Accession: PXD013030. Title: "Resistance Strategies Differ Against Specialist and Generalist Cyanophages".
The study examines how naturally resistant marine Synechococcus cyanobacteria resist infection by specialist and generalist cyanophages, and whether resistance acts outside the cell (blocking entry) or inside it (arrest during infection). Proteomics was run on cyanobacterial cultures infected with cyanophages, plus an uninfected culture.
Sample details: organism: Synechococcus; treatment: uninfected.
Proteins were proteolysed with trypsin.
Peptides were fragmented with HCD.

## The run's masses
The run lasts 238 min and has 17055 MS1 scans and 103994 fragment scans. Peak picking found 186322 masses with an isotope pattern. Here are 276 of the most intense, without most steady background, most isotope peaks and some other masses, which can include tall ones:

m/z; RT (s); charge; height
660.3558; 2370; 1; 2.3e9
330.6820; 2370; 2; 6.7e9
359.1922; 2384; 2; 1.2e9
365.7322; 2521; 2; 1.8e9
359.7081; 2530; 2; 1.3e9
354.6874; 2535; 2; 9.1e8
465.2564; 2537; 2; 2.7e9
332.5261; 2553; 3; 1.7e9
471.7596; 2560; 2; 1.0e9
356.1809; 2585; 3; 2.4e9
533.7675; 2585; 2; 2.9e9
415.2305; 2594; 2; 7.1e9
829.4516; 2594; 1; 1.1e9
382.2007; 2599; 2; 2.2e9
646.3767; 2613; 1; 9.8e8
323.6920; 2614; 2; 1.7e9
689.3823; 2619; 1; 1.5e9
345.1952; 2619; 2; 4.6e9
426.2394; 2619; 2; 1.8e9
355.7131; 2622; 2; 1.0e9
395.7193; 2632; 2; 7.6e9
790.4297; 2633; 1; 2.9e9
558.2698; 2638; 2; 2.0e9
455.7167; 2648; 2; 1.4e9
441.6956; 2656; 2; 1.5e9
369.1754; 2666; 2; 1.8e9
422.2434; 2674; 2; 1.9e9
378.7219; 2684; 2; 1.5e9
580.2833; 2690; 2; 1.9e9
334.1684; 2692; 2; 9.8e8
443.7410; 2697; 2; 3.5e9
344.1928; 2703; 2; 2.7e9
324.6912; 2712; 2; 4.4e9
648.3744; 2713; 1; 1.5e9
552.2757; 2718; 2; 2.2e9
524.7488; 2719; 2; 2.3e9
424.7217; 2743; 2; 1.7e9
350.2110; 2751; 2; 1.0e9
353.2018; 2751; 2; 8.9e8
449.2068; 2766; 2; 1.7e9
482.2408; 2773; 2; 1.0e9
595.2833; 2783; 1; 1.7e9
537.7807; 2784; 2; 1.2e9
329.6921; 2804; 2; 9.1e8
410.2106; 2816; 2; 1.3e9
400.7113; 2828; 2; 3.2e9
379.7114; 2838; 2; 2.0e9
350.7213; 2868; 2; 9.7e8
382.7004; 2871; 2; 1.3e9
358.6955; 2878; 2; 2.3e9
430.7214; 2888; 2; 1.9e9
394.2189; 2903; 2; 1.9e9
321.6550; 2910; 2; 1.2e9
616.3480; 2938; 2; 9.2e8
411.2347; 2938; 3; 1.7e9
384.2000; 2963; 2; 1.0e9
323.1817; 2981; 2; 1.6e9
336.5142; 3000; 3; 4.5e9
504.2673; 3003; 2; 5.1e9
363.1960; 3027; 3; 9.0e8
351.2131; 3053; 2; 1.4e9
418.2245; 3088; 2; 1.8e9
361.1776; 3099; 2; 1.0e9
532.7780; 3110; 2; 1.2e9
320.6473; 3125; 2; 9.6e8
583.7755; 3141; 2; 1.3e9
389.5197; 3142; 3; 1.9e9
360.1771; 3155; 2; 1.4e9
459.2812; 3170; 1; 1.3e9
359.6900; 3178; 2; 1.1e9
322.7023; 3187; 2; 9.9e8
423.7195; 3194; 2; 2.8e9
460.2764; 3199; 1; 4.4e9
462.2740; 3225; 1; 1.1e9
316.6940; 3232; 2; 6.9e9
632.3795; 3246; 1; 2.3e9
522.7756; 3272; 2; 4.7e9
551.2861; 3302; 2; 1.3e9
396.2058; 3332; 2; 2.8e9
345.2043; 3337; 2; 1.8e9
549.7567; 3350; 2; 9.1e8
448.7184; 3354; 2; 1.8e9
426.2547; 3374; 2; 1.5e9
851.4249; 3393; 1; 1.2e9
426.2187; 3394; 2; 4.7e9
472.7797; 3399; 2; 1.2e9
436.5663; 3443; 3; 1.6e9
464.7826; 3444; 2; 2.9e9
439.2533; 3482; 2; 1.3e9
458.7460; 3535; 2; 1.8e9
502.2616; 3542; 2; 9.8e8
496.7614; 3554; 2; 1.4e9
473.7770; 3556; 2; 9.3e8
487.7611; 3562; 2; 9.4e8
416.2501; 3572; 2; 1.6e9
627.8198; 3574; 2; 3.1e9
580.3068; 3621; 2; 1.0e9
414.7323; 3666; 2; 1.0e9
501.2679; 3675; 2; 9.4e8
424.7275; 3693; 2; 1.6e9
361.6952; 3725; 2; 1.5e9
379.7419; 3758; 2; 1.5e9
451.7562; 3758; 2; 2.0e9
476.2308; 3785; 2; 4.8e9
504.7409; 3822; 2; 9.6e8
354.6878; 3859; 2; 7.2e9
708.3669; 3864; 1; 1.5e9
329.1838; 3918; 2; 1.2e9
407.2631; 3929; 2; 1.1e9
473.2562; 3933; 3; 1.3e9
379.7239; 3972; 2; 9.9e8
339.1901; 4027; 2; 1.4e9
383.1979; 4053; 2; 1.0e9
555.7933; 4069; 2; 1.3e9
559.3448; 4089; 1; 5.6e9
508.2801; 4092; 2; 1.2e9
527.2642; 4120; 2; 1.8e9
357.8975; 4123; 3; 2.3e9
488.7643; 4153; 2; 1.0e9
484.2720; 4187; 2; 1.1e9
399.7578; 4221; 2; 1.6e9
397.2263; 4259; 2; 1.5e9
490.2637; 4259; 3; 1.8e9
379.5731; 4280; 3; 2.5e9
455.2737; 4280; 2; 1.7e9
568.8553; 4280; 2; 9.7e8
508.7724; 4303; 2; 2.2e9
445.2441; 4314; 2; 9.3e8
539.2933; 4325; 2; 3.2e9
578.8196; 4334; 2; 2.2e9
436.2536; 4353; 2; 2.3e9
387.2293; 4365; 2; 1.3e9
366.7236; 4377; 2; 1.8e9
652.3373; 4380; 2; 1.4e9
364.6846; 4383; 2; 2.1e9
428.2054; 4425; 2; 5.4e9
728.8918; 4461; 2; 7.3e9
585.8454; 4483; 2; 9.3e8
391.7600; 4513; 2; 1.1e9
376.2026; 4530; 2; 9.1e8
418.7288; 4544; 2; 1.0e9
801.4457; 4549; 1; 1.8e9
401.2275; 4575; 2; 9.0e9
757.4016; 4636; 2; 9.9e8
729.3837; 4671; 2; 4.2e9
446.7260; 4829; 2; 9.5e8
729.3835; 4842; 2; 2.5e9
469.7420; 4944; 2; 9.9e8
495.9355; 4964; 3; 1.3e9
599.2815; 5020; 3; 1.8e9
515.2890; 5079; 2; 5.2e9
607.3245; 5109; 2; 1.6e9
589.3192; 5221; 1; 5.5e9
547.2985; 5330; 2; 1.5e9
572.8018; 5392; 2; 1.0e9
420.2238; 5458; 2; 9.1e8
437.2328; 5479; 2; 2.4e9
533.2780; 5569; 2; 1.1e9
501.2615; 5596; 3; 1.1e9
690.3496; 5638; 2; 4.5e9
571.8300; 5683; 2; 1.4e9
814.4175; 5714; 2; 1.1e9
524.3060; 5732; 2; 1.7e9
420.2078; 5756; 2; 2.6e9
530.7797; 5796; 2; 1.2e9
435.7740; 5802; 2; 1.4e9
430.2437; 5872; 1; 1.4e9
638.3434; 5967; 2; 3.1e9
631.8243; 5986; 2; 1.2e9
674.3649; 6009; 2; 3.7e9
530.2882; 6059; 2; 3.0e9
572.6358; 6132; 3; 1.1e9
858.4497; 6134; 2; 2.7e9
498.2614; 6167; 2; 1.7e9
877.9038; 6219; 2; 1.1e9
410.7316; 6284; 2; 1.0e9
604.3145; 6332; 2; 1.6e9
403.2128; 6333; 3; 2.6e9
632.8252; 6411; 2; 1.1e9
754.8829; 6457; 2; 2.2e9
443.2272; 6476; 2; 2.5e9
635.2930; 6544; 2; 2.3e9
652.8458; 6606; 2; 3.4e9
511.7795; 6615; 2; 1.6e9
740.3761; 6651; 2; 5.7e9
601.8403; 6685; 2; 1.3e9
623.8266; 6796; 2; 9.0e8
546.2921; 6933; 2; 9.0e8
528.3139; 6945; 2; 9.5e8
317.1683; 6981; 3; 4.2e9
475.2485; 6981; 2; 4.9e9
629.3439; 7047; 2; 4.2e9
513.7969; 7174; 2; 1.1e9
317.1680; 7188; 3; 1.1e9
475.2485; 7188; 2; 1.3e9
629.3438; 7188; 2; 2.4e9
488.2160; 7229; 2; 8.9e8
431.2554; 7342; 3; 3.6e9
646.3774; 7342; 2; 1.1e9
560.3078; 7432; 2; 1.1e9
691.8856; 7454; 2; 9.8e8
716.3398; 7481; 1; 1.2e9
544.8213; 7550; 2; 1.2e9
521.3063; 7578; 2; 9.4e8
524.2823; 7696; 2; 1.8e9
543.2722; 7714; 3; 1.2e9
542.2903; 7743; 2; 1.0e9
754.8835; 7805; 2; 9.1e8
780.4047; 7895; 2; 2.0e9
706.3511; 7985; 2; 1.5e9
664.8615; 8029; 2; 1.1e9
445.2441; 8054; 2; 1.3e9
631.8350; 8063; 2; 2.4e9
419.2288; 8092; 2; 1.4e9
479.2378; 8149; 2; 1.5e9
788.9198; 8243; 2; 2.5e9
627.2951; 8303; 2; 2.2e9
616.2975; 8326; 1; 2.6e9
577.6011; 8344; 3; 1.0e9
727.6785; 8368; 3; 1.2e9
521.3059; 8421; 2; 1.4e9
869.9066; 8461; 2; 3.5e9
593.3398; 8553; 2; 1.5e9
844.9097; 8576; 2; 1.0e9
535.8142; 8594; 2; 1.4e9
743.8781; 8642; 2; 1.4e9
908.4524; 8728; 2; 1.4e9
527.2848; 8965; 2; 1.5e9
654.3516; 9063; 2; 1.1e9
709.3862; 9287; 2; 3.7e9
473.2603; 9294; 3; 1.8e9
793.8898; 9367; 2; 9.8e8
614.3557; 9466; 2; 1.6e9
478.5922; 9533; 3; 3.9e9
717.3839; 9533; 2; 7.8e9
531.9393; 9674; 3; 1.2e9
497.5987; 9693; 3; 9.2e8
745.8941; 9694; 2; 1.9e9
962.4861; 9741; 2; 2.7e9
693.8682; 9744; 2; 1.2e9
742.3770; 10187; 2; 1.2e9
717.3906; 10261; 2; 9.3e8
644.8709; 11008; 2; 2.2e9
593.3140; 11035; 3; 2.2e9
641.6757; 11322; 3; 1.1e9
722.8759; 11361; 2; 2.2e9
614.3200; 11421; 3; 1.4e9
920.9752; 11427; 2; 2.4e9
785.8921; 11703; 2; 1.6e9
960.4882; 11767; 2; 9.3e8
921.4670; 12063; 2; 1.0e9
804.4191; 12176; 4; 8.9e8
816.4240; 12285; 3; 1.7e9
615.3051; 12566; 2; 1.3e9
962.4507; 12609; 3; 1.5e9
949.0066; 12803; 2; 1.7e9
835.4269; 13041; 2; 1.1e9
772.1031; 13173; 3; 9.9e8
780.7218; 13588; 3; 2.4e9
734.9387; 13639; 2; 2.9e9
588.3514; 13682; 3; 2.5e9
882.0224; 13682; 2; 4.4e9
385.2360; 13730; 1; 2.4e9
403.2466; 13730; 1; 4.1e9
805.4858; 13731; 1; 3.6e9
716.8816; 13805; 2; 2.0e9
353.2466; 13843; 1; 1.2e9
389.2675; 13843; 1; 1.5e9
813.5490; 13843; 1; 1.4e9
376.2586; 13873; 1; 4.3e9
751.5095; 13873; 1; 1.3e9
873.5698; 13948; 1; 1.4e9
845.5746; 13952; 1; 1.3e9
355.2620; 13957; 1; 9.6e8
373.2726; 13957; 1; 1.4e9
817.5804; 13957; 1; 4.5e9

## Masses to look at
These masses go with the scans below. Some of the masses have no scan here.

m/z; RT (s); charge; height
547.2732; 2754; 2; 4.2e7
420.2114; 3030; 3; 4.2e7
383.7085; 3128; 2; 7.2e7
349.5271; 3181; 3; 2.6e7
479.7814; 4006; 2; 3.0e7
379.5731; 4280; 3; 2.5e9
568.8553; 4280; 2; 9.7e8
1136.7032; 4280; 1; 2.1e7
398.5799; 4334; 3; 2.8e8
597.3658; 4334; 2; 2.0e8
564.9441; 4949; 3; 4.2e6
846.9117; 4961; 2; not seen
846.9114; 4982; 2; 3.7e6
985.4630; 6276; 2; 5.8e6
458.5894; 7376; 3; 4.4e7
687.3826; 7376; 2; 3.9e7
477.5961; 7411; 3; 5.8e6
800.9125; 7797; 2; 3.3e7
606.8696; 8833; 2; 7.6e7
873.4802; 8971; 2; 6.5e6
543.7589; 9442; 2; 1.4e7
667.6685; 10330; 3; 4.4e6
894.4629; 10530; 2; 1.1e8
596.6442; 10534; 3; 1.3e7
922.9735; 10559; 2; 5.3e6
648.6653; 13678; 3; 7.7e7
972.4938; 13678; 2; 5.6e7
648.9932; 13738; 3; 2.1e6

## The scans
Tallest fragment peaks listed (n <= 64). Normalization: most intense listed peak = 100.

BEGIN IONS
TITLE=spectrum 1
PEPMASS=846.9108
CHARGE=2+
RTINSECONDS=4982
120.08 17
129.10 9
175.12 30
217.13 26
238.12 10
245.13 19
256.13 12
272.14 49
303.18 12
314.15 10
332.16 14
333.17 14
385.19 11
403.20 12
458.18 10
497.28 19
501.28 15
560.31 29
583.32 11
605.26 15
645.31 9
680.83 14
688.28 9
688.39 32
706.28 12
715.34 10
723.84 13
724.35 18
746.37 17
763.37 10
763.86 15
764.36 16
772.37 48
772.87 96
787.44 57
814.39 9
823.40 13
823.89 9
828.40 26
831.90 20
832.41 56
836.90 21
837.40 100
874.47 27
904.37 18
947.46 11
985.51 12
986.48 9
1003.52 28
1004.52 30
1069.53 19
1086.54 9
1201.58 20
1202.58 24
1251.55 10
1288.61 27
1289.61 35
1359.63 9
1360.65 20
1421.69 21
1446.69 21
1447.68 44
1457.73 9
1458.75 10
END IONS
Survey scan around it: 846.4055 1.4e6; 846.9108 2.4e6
Candidate: unassigned

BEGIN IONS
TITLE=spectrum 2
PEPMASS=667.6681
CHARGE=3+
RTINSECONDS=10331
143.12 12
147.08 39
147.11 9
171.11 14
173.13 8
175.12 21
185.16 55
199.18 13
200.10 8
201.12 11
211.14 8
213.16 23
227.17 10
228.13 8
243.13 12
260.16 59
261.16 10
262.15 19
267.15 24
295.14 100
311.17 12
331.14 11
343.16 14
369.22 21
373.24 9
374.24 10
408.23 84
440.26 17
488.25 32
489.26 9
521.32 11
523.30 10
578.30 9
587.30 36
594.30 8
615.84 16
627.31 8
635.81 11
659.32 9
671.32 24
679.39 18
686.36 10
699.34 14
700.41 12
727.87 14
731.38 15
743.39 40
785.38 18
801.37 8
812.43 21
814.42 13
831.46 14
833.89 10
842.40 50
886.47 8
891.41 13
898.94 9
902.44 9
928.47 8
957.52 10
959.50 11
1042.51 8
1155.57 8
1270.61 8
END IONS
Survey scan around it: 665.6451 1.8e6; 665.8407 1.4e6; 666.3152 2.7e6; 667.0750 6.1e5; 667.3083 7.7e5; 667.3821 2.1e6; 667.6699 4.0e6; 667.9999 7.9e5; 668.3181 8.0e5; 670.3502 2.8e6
Candidate: YGHLDLLFNNAGVM[Oxidation]APPR
P(correct): 90%
Next best: none in contention
Annotation: 175.12 y1 +R; 369.22 y3 +PP; 440.26 y4 +A; 587.30 y5 +M[Oxidation]; 686.36 y6 +V; 743.39 y7 +G; 814.42 y8 +A; 928.47 y9 +N; 1042.51 y10 +N; 699.34 b6; 812.43 b7 +L; 959.50 b8 +F; 594.30 b10 2+ +NN; 523.30 y5-CH4SO; 679.39 y7-CH4SO

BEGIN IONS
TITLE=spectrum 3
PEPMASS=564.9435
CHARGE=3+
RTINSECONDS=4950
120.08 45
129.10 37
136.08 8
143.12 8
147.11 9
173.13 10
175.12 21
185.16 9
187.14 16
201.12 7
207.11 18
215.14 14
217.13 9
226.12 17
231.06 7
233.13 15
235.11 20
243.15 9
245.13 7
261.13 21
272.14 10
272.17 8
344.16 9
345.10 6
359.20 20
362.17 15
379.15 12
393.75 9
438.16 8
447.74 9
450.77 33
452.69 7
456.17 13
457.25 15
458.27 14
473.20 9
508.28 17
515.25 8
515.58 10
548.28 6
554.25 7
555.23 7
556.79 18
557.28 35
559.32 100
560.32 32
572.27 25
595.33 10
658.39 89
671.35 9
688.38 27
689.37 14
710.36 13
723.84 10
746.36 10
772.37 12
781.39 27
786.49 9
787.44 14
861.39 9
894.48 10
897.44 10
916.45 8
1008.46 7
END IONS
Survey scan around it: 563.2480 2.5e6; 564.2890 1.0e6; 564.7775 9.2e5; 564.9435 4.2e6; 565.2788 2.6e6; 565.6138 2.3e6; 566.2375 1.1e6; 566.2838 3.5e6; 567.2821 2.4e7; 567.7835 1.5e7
Candidate: RN[Deamidated]GKVEFDGNLEGEK
P(correct): 40%
Next best: none in contention
Annotation: 147.11 y1 +K; 746.36 y7; 861.39 y8 +D; 1008.46 y9 +F; 272.14 b2 +RN[Deamidated]; 457.25 b4 +GK; 129.10 y1-H2O; 671.35 y6-H2O; 120.08 imm. F

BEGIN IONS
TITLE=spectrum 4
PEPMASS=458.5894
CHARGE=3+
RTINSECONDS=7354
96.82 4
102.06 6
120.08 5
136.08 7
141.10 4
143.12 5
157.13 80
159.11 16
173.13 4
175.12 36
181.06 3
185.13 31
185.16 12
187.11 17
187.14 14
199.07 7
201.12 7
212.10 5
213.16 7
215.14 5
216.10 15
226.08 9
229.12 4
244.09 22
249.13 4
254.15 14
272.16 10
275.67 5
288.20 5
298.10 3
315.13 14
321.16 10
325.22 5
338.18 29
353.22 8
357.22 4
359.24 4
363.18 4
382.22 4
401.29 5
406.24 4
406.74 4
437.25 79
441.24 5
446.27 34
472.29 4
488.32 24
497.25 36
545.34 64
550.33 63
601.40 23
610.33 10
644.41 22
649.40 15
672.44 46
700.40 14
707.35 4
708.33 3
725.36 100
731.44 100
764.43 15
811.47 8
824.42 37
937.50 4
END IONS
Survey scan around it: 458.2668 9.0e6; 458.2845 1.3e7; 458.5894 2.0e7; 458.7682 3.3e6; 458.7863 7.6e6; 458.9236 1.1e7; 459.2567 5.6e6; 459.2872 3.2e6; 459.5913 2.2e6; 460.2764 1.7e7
Candidate: RPQDLDVIVYR
P(correct): 99%
Next best: none in contention
Annotation: 175.12 y1 +R; 338.18 y2 +Y; 437.25 y3 +V; 550.33 y4 +I; 275.67 y4 2+; 649.40 y5 +V; 764.43 y6 +D; 382.22 b3 +RPQ; 497.25 b4 +D; 249.13 b4 2+; 610.33 b5 +L; 725.36 b6 +D; 363.18 b6 2+; 824.42 b7 +V; 321.16 y2-NH3; 707.35 b6-H2O; 708.33 b6-NH3; 136.08 imm. Y

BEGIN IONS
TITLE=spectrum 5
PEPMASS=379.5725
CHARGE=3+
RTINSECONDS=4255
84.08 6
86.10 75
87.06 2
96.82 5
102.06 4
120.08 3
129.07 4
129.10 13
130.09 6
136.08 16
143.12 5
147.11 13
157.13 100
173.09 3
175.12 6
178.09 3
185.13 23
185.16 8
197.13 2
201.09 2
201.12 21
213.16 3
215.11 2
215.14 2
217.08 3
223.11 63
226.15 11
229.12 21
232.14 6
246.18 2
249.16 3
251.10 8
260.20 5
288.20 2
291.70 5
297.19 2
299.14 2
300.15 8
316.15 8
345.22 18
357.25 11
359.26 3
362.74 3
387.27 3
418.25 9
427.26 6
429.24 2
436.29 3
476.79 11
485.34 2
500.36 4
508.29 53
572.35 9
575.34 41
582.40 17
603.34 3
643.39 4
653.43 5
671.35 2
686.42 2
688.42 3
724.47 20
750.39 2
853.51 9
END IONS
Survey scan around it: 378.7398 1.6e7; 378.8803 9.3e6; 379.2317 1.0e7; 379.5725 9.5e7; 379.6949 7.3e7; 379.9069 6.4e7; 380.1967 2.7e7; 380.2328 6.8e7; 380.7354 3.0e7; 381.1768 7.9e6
Candidate: ALVEAAPKPIK
P(correct): 99%
Next best: none in contention
Annotation: 147.11 y1 +K; 260.20 y2 +I; 357.25 y3 +P; 485.34 y4 +K; 582.40 y5 +P; 291.70 y5 2+; 653.43 y6 +A; 724.47 y7 +A; 362.74 y7 2+; 853.51 y8 +E; 427.26 y8 2+; 476.79 y9 2+ +V; 185.13 b2 +AL; 129.10 y1-H2O; 130.09 y1-NH3; 418.25 y8-H2O 2+; 157.13 a2; 173.09 int. EA-CO; 185.16 int. LV-CO; 201.09 int. EA; 201.12 int. VE-CO; 213.16 int. LV; 226.15 int. PK; 229.12 int. VE; 297.19 int. APK; 300.15 int. VEA; 436.29 int. PKPI; 84.08 imm. K-NH3; 86.10 imm. L/I; 102.06 imm. E

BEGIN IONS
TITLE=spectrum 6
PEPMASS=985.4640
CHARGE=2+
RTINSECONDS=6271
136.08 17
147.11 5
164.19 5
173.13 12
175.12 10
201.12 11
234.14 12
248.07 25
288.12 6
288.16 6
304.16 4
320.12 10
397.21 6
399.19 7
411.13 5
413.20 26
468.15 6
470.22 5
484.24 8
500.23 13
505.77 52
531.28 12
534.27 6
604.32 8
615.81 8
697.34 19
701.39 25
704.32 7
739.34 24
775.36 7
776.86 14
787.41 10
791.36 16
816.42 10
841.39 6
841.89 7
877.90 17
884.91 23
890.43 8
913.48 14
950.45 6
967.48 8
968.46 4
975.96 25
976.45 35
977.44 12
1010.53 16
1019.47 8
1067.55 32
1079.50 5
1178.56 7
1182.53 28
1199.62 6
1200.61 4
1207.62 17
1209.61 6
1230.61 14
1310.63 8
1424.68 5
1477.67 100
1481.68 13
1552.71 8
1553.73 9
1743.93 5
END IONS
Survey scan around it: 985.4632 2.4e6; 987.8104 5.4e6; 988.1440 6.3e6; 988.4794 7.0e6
Candidate: unknown

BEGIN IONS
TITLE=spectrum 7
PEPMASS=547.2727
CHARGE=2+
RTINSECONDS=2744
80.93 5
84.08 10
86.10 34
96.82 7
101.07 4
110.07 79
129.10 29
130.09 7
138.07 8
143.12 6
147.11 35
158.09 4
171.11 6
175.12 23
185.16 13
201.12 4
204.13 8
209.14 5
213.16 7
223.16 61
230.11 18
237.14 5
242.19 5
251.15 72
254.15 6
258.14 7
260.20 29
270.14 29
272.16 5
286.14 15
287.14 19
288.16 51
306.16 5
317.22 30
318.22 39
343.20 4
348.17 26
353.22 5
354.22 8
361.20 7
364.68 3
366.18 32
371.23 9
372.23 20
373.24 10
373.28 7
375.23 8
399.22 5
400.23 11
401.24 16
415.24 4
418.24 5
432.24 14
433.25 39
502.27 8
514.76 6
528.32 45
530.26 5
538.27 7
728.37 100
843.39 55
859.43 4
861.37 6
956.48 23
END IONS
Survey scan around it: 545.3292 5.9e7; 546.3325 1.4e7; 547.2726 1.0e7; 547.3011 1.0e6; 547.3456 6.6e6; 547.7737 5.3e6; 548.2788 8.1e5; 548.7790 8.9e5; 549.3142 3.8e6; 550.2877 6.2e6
Candidate: HLDPEQQAR
P(correct): 99%
Next best: none in contention
Annotation: 175.12 y1 +R; 502.27 y4 +QQA; 728.37 y6 +PE; 364.68 y6 2+; 843.39 y7 +D; 956.48 y8 +L; 251.15 b2 +HL; 366.18 b3 +D; 158.09 y1-NH3; 348.17 b3-H2O; 223.16 a2; 538.27 p-H2O 2+; 86.10 imm. L/I; 101.07 imm. Q; 110.07 imm. H

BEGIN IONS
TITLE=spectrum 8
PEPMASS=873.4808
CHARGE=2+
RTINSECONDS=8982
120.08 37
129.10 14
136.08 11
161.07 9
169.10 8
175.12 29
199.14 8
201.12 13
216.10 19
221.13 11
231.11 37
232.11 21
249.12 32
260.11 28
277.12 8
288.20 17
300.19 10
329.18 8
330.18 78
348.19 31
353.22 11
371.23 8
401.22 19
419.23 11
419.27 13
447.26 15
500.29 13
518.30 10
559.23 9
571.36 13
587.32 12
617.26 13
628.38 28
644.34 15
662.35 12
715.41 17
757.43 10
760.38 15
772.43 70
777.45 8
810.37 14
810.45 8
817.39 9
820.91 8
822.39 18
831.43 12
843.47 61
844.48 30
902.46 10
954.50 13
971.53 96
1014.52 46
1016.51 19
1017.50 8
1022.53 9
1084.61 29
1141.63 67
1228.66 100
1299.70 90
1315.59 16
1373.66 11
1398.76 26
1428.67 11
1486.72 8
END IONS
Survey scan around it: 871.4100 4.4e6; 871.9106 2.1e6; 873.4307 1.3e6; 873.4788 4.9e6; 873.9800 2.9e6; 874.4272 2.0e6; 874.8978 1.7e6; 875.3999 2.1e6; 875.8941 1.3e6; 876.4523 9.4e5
Candidate: FTVVASGIQAGSGPSVIR
P(correct): 99%
Next best: none in contention
Annotation: 175.12 y1 +R; 288.20 y2 +I; 571.36 y5 +PSV; 628.38 y6 +G; 715.41 y7 +S; 772.43 y8 +G; 843.47 y9 +A; 971.53 y10 +Q; 1084.61 y11 +I; 1141.63 y12 +G; 1228.66 y13 +S; 1299.70 y14 +A; 1398.76 y15 +V; 249.12 b2 +FT; 348.19 b3 +V; 447.26 b4 +V; 518.30 b5 +A; 662.35 b7 +SG; 954.50 y10-NH3; 231.11 b2-H2O; 330.18 b3-H2O; 500.29 b5-H2O; 587.32 b6-H2O; 644.34 b7-H2O; 757.43 b8-H2O; 1014.52 b11-NH3; 221.13 a2; 419.27 a4; 199.14 int. VV; 201.12 int. TV; 216.10 int. ASG; 300.19 int. TVV; 329.18 int. ASGI; 371.23 int. TVVA; 120.08 imm. F

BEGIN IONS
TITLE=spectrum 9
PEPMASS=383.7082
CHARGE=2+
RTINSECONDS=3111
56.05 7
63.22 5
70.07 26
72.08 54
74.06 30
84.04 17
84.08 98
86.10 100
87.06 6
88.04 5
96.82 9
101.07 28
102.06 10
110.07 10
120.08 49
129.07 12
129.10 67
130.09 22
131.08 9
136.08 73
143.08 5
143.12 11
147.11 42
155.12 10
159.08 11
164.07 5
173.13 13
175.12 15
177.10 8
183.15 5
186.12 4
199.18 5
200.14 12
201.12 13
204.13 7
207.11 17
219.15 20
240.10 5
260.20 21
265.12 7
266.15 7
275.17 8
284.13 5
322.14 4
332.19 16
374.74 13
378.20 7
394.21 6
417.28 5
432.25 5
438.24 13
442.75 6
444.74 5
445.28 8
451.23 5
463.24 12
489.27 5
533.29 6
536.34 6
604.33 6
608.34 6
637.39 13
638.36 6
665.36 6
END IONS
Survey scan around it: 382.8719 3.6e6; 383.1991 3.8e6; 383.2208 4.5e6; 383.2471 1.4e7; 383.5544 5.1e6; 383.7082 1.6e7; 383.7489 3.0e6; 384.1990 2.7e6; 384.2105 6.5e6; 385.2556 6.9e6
Candidate: TGYLGAGK
P(correct): 99%
Next best: none in contention
Annotation: 147.11 y1 +K; 204.13 y2 +G; 275.17 y3 +A; 332.19 y4 +G; 445.28 y5 +L; 608.34 y6 +Y; 665.36 y7 +G; 159.08 b2 +TG; 322.14 b3 +Y; 129.10 y1-H2O; 130.09 y1-NH3; 186.12 y2-H2O; 74.06 a1; 131.08 a2; 84.08 imm. K-NH3; 86.10 imm. L/I; 136.08 imm. Y

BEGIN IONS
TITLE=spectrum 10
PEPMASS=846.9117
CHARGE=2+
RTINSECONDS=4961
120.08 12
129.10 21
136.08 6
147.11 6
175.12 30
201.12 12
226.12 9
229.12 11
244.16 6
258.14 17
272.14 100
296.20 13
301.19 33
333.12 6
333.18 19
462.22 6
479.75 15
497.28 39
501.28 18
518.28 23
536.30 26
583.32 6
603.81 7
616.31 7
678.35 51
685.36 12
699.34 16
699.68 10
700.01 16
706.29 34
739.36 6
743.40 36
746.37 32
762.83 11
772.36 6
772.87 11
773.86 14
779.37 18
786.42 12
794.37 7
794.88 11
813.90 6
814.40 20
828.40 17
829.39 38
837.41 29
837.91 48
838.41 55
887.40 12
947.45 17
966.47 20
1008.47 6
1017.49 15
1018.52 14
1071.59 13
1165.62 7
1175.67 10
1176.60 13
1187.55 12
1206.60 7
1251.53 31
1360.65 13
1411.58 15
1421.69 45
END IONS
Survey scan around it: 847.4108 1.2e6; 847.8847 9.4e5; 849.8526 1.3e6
Candidate: RN[Deamidated]GKVEFDGNLEGEK
P(correct): 65%
Next best: none in contention
Annotation: 147.11 y1 +K; 333.18 y3 +GE; 462.22 y4 +E; 746.37 y7 +GNL; 1008.47 y9 +FD; 1421.69 y13; 272.14 b2 +RN[Deamidated]; 685.36 b6; 947.45 b8 +FD; 616.31 b11 2+ +GNL; 1360.65 b12 +E; 773.86 b14 2+ +GE; 129.10 y1-H2O; 258.14 y2-H2O; 837.91 p-H2O 2+; 838.41 p-NH3 2+; 120.08 imm. F

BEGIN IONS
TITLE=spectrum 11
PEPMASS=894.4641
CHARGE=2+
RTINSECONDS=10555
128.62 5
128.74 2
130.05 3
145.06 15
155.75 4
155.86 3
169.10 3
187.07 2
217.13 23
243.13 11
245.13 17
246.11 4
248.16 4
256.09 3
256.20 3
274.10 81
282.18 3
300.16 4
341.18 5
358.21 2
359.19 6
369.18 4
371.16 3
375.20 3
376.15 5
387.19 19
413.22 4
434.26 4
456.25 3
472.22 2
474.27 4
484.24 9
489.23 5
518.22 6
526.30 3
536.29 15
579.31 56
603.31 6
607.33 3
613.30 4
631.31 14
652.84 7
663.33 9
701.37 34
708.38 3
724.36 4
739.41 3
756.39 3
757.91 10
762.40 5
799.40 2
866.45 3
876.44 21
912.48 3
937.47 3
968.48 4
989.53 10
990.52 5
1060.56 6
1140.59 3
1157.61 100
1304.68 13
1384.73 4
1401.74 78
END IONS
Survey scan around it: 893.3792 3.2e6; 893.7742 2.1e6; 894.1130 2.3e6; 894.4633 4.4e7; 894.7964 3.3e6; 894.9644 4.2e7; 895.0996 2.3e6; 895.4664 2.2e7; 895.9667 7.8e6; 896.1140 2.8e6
Candidate: SGELPFPAINVNDSVTK
P(correct): 99%
Next best: none in contention
Annotation: 248.16 y2 +TK; 434.26 y4 +SV; 663.33 y6 +ND; 762.40 y7 +V; 876.44 y8 +N; 989.53 y9 +I; 1060.56 y10 +A; 1157.61 y11 +P; 579.31 y11 2+; 1304.68 y12 +F; 652.84 y12 2+; 1401.74 y13 +P; 701.37 y13 2+; 757.91 y14 2+ +L; 145.06 b2 +SG; 274.10 b3 +E; 387.19 b4 +L; 484.24 b5 +P; 631.31 b6 +F; 799.40 b8 +PA; 912.48 b9 +I; 1140.59 y11-NH3; 256.09 b3-H2O; 369.18 b4-H2O; 613.30 b6-H2O; 246.11 a3; 359.19 a4; 456.25 a5; 603.31 a6; 169.10 int. PA; 187.07 int. GE; 217.13 int. PF-CO; 243.13 int. EL; 245.13 int. PF; 282.18 int. PAI; 300.16 int. GEL; 358.21 int. LPF; 413.22 int. PFPA; 526.30 int. PFPAI

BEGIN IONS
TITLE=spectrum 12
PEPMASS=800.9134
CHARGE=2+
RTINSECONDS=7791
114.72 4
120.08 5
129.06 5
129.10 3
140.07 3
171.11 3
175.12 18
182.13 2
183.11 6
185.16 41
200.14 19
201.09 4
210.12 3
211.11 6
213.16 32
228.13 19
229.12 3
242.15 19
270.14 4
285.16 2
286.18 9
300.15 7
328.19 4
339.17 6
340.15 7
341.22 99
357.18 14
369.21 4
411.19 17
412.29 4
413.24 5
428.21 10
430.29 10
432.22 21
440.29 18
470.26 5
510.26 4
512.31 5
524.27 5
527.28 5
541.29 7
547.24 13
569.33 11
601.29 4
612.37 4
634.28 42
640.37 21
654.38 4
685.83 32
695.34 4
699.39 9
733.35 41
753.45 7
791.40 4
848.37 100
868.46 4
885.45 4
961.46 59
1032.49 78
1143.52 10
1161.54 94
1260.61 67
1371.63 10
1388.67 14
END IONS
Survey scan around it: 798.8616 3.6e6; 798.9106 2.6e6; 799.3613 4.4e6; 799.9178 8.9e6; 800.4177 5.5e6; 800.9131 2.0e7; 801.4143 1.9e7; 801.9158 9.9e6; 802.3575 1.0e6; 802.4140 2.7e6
Candidate: VIQVEAIDVSDQER
P(correct): 99%
Next best: none in contention
Annotation: 175.12 y1 +R; 432.22 y3 +QE; 547.24 y4 +D; 634.28 y5 +S; 733.35 y6 +V; 848.37 y7 +D; 961.46 y8 +I; 1032.49 y9 +A; 1161.54 y10 +E; 1260.61 y11 +V; 1388.67 y12 +Q; 213.16 b2 +VI; 341.22 b3 +Q; 440.29 b4 +V; 569.33 b5 +E; 640.37 b6 +A; 753.45 b7 +I; 1143.52 y10-H2O; 1371.63 y12-NH3; 685.83 y12-H2O 2+; 185.16 a2; 412.29 a4; 612.37 a6; 200.14 int. QV-CO; 201.09 int. EA; 211.11 int. VE-H2O; 228.13 int. QV; 229.12 int. VE; 242.15 int. IQ; 300.15 int. VEA; 328.19 int. IDV; 339.17 int. QVE-H2O; 357.18 int. QVE; 413.24 int. VEAI; 428.21 int. QVEA; 470.26 int. IQVE

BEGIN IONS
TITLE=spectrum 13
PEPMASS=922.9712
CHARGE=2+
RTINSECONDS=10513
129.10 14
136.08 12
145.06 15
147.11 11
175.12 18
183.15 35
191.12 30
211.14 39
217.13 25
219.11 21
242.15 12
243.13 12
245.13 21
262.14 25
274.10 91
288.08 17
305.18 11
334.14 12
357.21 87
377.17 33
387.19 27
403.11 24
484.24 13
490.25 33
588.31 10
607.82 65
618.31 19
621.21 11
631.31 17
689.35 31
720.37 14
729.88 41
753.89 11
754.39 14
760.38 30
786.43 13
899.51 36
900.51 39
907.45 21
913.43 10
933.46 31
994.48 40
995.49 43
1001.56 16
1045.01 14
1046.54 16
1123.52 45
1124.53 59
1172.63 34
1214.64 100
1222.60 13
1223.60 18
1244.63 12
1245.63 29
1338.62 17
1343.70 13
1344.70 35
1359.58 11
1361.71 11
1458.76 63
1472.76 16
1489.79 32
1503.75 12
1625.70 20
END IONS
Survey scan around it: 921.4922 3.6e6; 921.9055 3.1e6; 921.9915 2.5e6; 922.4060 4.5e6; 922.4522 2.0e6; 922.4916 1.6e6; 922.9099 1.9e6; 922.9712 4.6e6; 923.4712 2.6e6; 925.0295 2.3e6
Against scan 11, this peptide measures about 57.01 Da heavier. Shared peaks include scan 11's b2, b3, b4, b5 and b6. Moved by the same mass, divided by the ion's charge: that scan's y8 to 933.46, y9 to 1046.54, y11 to 1214.64, y11 2+ to 607.82, y12 to 1361.71.
Candidate: SGELPFPAINVND[Carbamidomethyl]SVTK
P(correct): 55%
Next best: none in contention
Annotation: 147.11 y1 +K; 933.46 y8; 1046.54 y9 +I; 1214.64 y11 +PA; 607.82 y11 2+; 1361.71 y12 +F; 1458.76 y13 +P; 729.88 y13 2+; 786.43 y14 2+ +L; 145.06 b2 +SG; 274.10 b3 +E; 387.19 b4 +L; 484.24 b5 +P; 631.31 b6 +F; 129.10 y1-H2O; 1343.70 y12-H2O; 1222.60 b12-NH3; 1223.60 b12-NH3 isotope

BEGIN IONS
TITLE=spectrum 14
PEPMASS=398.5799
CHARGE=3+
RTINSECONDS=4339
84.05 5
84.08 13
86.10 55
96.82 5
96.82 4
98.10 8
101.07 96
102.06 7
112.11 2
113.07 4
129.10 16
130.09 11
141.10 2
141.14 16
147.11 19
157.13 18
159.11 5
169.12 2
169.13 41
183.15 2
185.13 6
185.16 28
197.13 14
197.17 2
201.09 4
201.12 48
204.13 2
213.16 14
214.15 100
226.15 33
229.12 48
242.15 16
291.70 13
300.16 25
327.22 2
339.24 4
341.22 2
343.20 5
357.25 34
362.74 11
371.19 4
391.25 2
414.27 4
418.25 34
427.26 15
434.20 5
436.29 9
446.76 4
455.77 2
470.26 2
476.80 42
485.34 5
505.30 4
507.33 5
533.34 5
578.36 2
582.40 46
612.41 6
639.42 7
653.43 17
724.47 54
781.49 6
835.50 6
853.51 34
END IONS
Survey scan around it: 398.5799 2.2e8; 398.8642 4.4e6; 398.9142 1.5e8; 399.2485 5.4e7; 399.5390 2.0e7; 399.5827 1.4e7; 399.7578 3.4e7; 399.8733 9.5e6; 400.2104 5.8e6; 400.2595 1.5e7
Against scan 5, this peptide measures about 57.02 Da heavier. Shared peaks include scan 5's y5, y5 2+, y6, y7, y7 2+, y8, y8 2+ and y9 2+. Moved by the same mass: scan 5's b2 to 242.15.
Candidate: [Carbamidomethyl]-ALVEAAPKPIK
P(correct): 85%
Next best: none in contention
Annotation: 147.11 y1 +K; 357.25 y3 +PI; 485.34 y4 +K; 582.40 y5 +P; 291.70 y5 2+; 653.43 y6 +A; 327.22 y6 2+; 724.47 y7 +A; 362.74 y7 2+; 853.51 y8 +E; 427.26 y8 2+; 476.80 y9 2+ +V; 533.34 y10 2+ +L; 242.15 b2 +[Carbamidomethyl]-AL; 341.22 b3 +V; 470.26 b4 +E; 129.10 y1-H2O; 130.09 y1-NH3; 339.24 y3-H2O; 835.50 y8-H2O; 418.25 y8-H2O 2+; 101.07 a1; 214.15 a2; 185.16 int. LV-CO; 201.09 int. EA; 201.12 int. VE-CO; 213.16 int. LV; 226.15 int. PK; 229.12 int. VE; 300.16 int. VEA; 371.19 int. VEAA; 436.29 int. PKPI; 84.05 imm. E-H2O; 84.08 imm. K-NH3; 86.10 imm. L/I; 102.06 imm. E

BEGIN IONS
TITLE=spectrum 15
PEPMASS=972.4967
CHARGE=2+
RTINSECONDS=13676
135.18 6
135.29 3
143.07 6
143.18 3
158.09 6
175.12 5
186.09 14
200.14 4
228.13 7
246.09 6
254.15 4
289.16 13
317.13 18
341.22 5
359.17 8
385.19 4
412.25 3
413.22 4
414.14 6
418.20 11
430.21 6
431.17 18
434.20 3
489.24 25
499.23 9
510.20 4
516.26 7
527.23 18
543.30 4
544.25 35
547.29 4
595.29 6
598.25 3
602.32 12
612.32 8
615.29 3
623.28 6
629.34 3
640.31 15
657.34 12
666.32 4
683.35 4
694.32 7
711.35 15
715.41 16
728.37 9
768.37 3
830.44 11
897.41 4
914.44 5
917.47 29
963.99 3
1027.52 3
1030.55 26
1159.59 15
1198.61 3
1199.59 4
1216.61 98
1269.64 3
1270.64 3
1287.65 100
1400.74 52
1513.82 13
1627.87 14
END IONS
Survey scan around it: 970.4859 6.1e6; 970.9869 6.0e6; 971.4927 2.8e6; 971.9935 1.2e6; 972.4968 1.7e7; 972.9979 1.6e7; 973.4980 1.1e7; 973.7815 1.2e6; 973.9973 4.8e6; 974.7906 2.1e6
Candidate: NAMNLLAGELSDLLAENR
P(correct): 99%
Next best: none in contention
Annotation: 175.12 y1 +R; 289.16 y2 +N; 418.20 y3 +E; 489.24 y4 +A; 602.32 y5 +L; 715.41 y6 +L; 830.44 y7 +D; 917.47 y8 +S; 1030.55 y9 +L; 1159.59 y10 +E; 1216.61 y11 +G; 1287.65 y12 +A; 1400.74 y13 +L; 1513.82 y14 +L; 1627.87 y15 +N; 186.09 b2 +NA; 317.13 b3 +M; 431.17 b4 +N; 544.25 b5 +L; 657.34 b6 +L; 728.37 b7 +A; 914.44 b9 +GE; 1027.52 b10 +L; 1198.61 y11-H2O; 1199.59 y11-NH3; 1269.64 y12-H2O; 414.14 b4-NH3; 527.23 b5-NH3; 640.31 b6-NH3; 711.35 b7-NH3; 768.37 b8-NH3; 897.41 b9-NH3; 158.09 a2; 516.26 a5; 629.34 a6; 963.99 p-NH3 2+; 200.14 int. NL-CO; 228.13 int. NL; 246.09 int. MN; 341.22 int. NLL; 359.17 int. MNL; 412.25 int. NLLA; 430.21 int. AMNL; 1270.64 y12-H2O isotope

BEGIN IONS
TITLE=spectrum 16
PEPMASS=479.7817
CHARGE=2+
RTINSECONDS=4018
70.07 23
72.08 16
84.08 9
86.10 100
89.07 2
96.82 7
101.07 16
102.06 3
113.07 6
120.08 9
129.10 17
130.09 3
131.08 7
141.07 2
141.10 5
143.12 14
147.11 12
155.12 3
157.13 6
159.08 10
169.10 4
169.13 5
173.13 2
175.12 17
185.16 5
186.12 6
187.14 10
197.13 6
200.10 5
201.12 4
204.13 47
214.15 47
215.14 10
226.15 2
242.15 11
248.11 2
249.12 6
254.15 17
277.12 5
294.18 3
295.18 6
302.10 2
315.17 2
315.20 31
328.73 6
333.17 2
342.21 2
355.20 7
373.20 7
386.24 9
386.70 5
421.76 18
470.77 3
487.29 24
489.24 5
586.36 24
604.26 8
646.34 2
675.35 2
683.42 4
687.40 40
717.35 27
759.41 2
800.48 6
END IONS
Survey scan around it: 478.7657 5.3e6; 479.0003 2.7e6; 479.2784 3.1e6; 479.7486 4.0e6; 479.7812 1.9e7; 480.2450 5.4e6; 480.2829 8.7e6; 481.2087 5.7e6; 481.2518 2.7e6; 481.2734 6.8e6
Candidate: GTITVTAPAK
P(correct): 99%
Next best: none in contention
Annotation: 147.11 y1 +K; 315.20 y3 +PA; 386.24 y4 +A; 487.29 y5 +T; 586.36 y6 +V; 687.40 y7 +T; 800.48 y8 +I; 159.08 b2 +GT; 129.10 y1-H2O; 130.09 y1-NH3; 201.12 y2-NH3; 141.07 b2-H2O; 254.15 b3-H2O; 355.20 b4-H2O; 131.08 a2; 141.10 int. AP-CO; 169.10 int. AP; 187.14 int. TI-CO; 197.13 int. TI-H2O; 215.14 int. TI; 70.07 imm. P; 72.08 imm. V; 84.08 imm. K-NH3; 86.10 imm. L/I

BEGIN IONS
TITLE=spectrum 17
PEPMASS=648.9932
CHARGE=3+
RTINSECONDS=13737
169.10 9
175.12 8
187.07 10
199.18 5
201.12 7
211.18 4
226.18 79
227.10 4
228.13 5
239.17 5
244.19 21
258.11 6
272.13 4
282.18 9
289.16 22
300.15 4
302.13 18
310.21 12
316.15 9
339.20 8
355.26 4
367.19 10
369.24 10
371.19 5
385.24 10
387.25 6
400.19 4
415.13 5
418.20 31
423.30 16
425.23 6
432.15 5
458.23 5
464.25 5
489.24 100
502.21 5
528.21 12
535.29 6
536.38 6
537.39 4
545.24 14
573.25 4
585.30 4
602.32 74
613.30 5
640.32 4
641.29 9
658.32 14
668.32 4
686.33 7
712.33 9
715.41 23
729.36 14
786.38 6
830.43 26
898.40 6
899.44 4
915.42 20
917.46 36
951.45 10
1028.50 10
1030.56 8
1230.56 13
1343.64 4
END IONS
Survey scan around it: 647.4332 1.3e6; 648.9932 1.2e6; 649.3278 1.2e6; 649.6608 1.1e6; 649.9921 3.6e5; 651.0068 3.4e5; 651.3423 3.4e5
Compared with scan 15, the neutral mass is about 0.98 Da heavier. Shared peaks include scan 15's y2, y3, y4, y5, y6, y7, y8 and y9. Shifted by that mass: that scan's b2 to 187.07, b4 to 432.15, b5 to 545.24, b6 to 658.32, b7 to 729.36.
Candidate: N[Deamidated]AMNLLAGELSDLLAENR
P(correct): 85%
Next best: NAMN[Deamidated]LLAGELSDLLAENR (5%)
Annotation (best match): 175.12 y1 +R; 289.16 y2 +N; 418.20 y3 +E; 489.24 y4 +A; 602.32 y5 +L; 715.41 y6 +L; 830.43 y7 +D; 917.46 y8 +S; 1030.56 y9 +L; 187.07 b2 +N[Deamidated]A; 432.15 b4 +MN; 545.24 b5 +L; 658.32 b6 +L; 729.36 b7 +A; 786.38 b8 +G; 915.42 b9 +E; 1028.50 b10 +L; 1230.56 b12 +SD; 1343.64 b13 +L; 272.13 y2-NH3; 400.19 y3-H2O; 585.30 y5-NH3; 415.13 b4-NH3; 528.21 b5-NH3; 641.29 b6-NH3; 712.33 b7-NH3; 898.40 b9-NH3; 201.12 int. LS; 228.13 int. NL; 258.11 int. AGE; 300.15 int. GEL; 316.15 int. LSD; 371.19 int. LAGE

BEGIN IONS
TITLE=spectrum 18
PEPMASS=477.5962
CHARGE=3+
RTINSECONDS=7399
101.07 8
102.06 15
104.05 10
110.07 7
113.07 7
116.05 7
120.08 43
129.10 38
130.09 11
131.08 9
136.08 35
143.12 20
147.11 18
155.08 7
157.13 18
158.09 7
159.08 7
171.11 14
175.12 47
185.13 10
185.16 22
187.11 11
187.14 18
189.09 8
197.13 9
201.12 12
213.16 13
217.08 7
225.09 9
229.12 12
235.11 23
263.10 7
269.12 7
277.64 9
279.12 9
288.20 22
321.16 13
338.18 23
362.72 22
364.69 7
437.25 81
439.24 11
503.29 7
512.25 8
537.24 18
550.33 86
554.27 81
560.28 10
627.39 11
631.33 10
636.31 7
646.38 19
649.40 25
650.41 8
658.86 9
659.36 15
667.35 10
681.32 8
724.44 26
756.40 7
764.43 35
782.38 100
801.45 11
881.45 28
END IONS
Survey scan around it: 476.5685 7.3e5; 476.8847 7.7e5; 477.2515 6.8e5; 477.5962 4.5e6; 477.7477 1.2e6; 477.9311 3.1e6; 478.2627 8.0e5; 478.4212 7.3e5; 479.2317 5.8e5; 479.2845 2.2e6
Compared with scan 4, the neutral mass is about 57.02 Da heavier. Shared peaks include scan 4's y1, y2, y3, y4, y5 and y6. Shifted by that mass, divided by the ion's charge: scan 4's b3 to 439.24, b4 to 554.27, b4 2+ to 277.64, b5 to 667.35, b6 to 782.38.
Candidate: [Carbamidomethyl]-RPQDLDVIVYR
P(correct): 70%
Next best: none in contention
Annotation: 175.12 y1 +R; 338.18 y2 +Y; 437.25 y3 +V; 550.33 y4 +I; 649.40 y5 +V; 764.43 y6 +D; 439.24 b3 +[Carbamidomethyl]-RPQ; 554.27 b4 +D; 277.64 b4 2+; 667.35 b5 +L; 782.38 b6 +D; 881.45 b7 +V; 158.09 y1-NH3; 321.16 y2-NH3; 537.24 b4-NH3; 269.12 b4-NH3 2+; 185.16 int. VI-CO; 201.12 int. DL-CO; 213.16 int. VI; 229.12 int. DL; 101.07 imm. Q; 136.08 imm. Y

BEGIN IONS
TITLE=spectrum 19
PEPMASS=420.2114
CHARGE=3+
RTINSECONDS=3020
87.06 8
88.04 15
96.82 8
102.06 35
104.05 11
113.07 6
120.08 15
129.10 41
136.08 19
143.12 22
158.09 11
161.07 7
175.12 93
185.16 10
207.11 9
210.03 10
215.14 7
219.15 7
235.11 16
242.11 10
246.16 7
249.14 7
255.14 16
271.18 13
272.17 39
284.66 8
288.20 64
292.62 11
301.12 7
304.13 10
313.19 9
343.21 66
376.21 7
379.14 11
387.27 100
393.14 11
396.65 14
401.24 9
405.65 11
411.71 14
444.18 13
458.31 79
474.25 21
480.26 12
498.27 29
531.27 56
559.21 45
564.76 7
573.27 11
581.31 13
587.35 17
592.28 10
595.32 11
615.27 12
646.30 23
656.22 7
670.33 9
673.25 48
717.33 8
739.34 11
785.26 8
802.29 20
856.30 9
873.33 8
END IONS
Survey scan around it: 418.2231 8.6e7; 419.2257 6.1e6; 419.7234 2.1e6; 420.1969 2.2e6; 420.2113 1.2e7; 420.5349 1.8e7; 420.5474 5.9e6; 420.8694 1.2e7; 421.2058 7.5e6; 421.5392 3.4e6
Candidate: IKN[Deamidated]GQADGMAPR
P(correct): 85%
Next best: IKNGQ[Deamidated]ADGMAPR (10%)
Annotation (best match): 175.12 y1 +R; 272.17 y2 +P; 343.21 y3 +A; 474.25 y4 +M; 531.27 y5 +G; 646.30 y6 +D; 717.33 y7 +A; 573.27 y11 2+; 158.09 y1-NH3; 255.14 y2-NH3; 595.32 b6-H2O; 301.12 int. N[Deamidated]GQ; 88.04 imm. D; 104.05 imm. M

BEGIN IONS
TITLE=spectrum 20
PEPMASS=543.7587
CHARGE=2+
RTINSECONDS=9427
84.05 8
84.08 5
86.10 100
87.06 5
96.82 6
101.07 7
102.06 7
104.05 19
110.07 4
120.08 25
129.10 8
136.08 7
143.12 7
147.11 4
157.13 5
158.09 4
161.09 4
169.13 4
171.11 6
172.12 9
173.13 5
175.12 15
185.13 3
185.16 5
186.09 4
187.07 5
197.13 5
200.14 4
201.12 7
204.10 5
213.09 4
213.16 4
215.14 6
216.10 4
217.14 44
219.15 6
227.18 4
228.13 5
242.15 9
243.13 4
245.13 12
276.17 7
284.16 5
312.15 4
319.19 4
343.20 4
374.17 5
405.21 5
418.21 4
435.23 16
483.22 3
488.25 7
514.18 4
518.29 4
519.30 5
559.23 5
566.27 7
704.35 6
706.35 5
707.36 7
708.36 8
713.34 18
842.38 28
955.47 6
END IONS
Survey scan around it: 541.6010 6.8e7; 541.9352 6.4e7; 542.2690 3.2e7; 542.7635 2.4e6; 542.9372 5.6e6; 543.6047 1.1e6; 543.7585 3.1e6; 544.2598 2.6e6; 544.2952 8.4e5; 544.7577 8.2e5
Candidate: MLEFMPYR
P(correct): 99%
Next best: none in contention
Annotation: 175.12 y1 +R; 435.23 y3 +PY; 566.27 y4 +M; 713.34 y5 +F; 842.38 y6 +E; 955.47 y7 +L; 245.13 b2 +ML; 374.17 b3 +E; 158.09 y1-NH3; 418.21 y3-NH3; 217.14 a2; 215.14 int. LE-CO; 243.13 int. LE; 84.05 imm. E-H2O; 86.10 imm. L/I; 102.06 imm. E; 104.05 imm. M; 120.08 imm. F; 136.08 imm. Y

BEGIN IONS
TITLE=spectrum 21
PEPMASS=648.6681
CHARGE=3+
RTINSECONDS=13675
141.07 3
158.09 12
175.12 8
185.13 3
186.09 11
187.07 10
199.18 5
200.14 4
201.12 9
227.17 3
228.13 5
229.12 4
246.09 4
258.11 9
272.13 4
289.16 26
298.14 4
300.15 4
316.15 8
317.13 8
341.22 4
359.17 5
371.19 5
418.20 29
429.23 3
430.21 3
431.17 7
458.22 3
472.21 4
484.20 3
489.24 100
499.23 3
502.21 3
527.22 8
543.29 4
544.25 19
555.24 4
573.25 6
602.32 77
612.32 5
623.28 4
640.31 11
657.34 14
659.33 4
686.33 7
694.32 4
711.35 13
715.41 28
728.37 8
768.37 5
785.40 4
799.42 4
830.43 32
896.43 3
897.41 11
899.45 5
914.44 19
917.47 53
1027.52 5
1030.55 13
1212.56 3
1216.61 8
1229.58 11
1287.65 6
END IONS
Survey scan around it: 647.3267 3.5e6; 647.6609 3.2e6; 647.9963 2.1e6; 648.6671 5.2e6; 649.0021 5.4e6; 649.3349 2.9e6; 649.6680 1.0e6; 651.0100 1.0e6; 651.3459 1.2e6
The same neutral mass as scan 15, at another charge and at about the same time. The peaks in common include scan 15's y4, y5, y6, y7, y8, y9, y11 and y12.
Candidate: NAMNLLAGELSDLLAENR
P(correct): 99%
Next best: none in contention
Annotation: 175.12 y1 +R; 289.16 y2 +N; 418.20 y3 +E; 489.24 y4 +A; 602.32 y5 +L; 715.41 y6 +L; 830.43 y7 +D; 917.47 y8 +S; 1030.55 y9 +L; 1216.61 y11 +GE; 1287.65 y12 +A; 543.29 y15 3+ +NLL; 186.09 b2 +NA; 317.13 b3 +M; 431.17 b4 +N; 544.25 b5 +L; 657.34 b6 +L; 728.37 b7 +A; 785.40 b8 +G; 914.44 b9 +E; 1027.52 b10 +L; 1229.58 b12 +SD; 272.13 y2-NH3; 899.45 y8-H2O; 527.22 b5-NH3; 640.31 b6-NH3; 711.35 b7-NH3; 768.37 b8-NH3; 896.43 b9-H2O; 897.41 b9-NH3; 1212.56 b12-NH3; 158.09 a2; 185.13 int. LA; 187.07 int. GE; 199.18 int. LL-CO; 200.14 int. NL-CO; 201.12 int. LS; 227.17 int. LL; 228.13 int. NL; 229.12 int. DL; 246.09 int. MN; 258.11 int. AGE; 298.14 int. LSD-H2O; 300.15 int. GEL; 316.15 int. LSD; 341.22 int. NLL; 359.17 int. MNL; 371.19 int. LAGE; 429.23 int. LSDL; 430.21 int. AMNL

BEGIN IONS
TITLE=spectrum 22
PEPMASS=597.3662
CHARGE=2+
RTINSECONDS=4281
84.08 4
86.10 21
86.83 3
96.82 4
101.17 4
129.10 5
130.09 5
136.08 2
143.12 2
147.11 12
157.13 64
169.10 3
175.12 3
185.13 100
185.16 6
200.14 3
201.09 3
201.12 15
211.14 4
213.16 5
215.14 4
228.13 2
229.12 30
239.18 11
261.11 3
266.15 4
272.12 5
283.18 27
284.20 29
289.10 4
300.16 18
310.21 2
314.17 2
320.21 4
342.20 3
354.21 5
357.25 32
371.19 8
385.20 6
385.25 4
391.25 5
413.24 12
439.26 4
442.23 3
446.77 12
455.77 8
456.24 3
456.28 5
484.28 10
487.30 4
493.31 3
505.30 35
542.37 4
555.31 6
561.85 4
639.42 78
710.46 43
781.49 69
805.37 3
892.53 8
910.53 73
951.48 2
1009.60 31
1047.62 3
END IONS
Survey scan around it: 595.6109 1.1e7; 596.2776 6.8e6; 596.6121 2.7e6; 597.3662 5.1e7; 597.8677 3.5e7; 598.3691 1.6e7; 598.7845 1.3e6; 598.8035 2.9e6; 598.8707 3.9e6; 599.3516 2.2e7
Compared with scan 5, this peptide measures about 57.02 Da heavier. The peaks in common include that scan's b2, y1 and y3. Moved by the same mass, divided by the ion's charge: scan 5's y4 to 542.37, y5 to 639.42, y5 2+ to 320.21, y6 to 710.46, y7 to 781.49.
Candidate: ALVEAAPK[Carbamidomethyl]PIK
P(correct): 75%
Next best: none in contention
Annotation: 147.11 y1 +K; 357.25 y3 +PI; 542.37 y4 +K[Carbamidomethyl]; 639.42 y5 +P; 320.21 y5 2+; 710.46 y6 +A; 781.49 y7 +A; 391.25 y7 2+; 910.53 y8 +E; 455.77 y8 2+; 1009.60 y9 +V; 505.30 y9 2+; 561.85 y10 2+ +L; 185.13 b2 +AL; 284.20 b3 +V; 413.24 b4 +E; 484.28 b5 +A; 555.31 b6 +A; 1047.62 b10; 129.10 y1-H2O; 130.09 y1-NH3; 892.53 y8-H2O; 446.77 y8-H2O 2+; 157.13 a2; 456.28 a5; 169.10 int. AP; 185.16 int. LV-CO; 201.09 int. EA; 201.12 int. VE-CO; 211.14 int. PI; 213.16 int. LV; 229.12 int. VE; 272.12 int. EAA; 283.18 int. PK[Carbamidomethyl]; 300.16 int. VEA; 342.20 int. LVE; 354.21 int. APK[Carbamidomethyl]; 371.19 int. VEAA; 493.31 int. PK[Carbamidomethyl]PI; 84.08 imm. K-NH3; 86.10 imm. L/I

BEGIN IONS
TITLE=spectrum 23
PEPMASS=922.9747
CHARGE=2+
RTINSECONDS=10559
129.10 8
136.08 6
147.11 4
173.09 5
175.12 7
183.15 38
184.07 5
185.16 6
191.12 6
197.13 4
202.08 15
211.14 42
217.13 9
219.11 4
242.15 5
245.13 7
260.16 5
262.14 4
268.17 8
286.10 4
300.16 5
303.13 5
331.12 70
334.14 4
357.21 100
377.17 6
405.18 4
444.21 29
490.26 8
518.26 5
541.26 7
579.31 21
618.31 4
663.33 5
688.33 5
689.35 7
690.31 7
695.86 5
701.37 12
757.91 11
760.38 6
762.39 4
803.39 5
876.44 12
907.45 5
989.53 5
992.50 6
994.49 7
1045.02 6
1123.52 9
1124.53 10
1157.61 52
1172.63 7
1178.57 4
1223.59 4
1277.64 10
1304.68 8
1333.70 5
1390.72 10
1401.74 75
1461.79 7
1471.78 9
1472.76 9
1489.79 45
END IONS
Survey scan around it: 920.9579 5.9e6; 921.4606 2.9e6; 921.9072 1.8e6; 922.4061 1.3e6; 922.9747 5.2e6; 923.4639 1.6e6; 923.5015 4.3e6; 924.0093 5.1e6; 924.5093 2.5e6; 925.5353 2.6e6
Compared with scan 11, the neutral mass is about 57.02 Da heavier. Recurring here: that scan's y8, y9, y11, y11 2+, y12, y13, y13 2+ and y14 2+. Moved by the same mass: that scan's b2 to 202.08, b3 to 331.12, b4 to 444.21, b5 to 541.26, b6 to 688.33.
Candidate: [Carbamidomethyl]-SGELPFPAINVNDSVTK
P(correct): 70%
Next best: none in contention
Annotation: 147.11 y1 +K; 663.33 y6; 762.39 y7 +V; 876.44 y8 +N; 989.53 y9 +I; 1157.61 y11 +PA; 579.31 y11 2+; 1304.68 y12 +F; 1401.74 y13 +P; 701.37 y13 2+; 757.91 y14 2+ +L; 202.08 b2 +[Carbamidomethyl]-SG; 331.12 b3 +E; 444.21 b4 +L; 541.26 b5 +P; 688.33 b6 +F; 129.10 y1-H2O; 184.07 b2-H2O; 303.13 a3; 183.15 int. LP-CO; 211.14 int. LP; 217.13 int. PF-CO; 245.13 int. PF; 300.16 int. GEL

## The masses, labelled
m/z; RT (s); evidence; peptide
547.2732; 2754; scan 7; HLDPEQQAR
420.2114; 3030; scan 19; IKN[Deamidated]GQADGMAPR (site uncertain)
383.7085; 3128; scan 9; TGYLGAGK
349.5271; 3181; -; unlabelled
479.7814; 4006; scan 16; GTITVTAPAK
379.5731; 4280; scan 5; ALVEAAPKPIK
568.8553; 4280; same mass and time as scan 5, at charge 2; ALVEAAPKPIK
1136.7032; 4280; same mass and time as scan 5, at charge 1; ALVEAAPKPIK
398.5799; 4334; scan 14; [Carbamidomethyl]-ALVEAAPKPIK
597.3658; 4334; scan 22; ALVEAAPK[Carbamidomethyl]PIK (uncertain)
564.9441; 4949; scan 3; RN[Deamidated]GKVEFDGNLEGEK (only a guess)
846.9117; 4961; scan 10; RN[Deamidated]GKVEFDGNLEGEK (uncertain)
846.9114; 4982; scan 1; unlabelled
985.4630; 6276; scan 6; unlabelled
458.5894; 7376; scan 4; RPQDLDVIVYR
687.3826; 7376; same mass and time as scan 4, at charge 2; RPQDLDVIVYR
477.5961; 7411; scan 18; [Carbamidomethyl]-RPQDLDVIVYR (uncertain)
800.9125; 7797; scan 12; VIQVEAIDVSDQER
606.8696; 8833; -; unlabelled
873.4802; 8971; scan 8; FTVVASGIQAGSGPSVIR
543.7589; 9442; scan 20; MLEFMPYR
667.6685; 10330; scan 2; YGHLDLLFNNAGVM[Oxidation]APPR
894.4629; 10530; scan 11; SGELPFPAINVNDSVTK
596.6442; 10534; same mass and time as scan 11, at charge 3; SGELPFPAINVNDSVTK
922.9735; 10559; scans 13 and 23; [Carbamidomethyl]-SGELPFPAINVNDSVTK (uncertain)
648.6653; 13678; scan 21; NAMNLLAGELSDLLAENR
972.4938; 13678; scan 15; NAMNLLAGELSDLLAENR
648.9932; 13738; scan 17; N[Deamidated]AMNLLAGELSDLLAENR (site uncertain)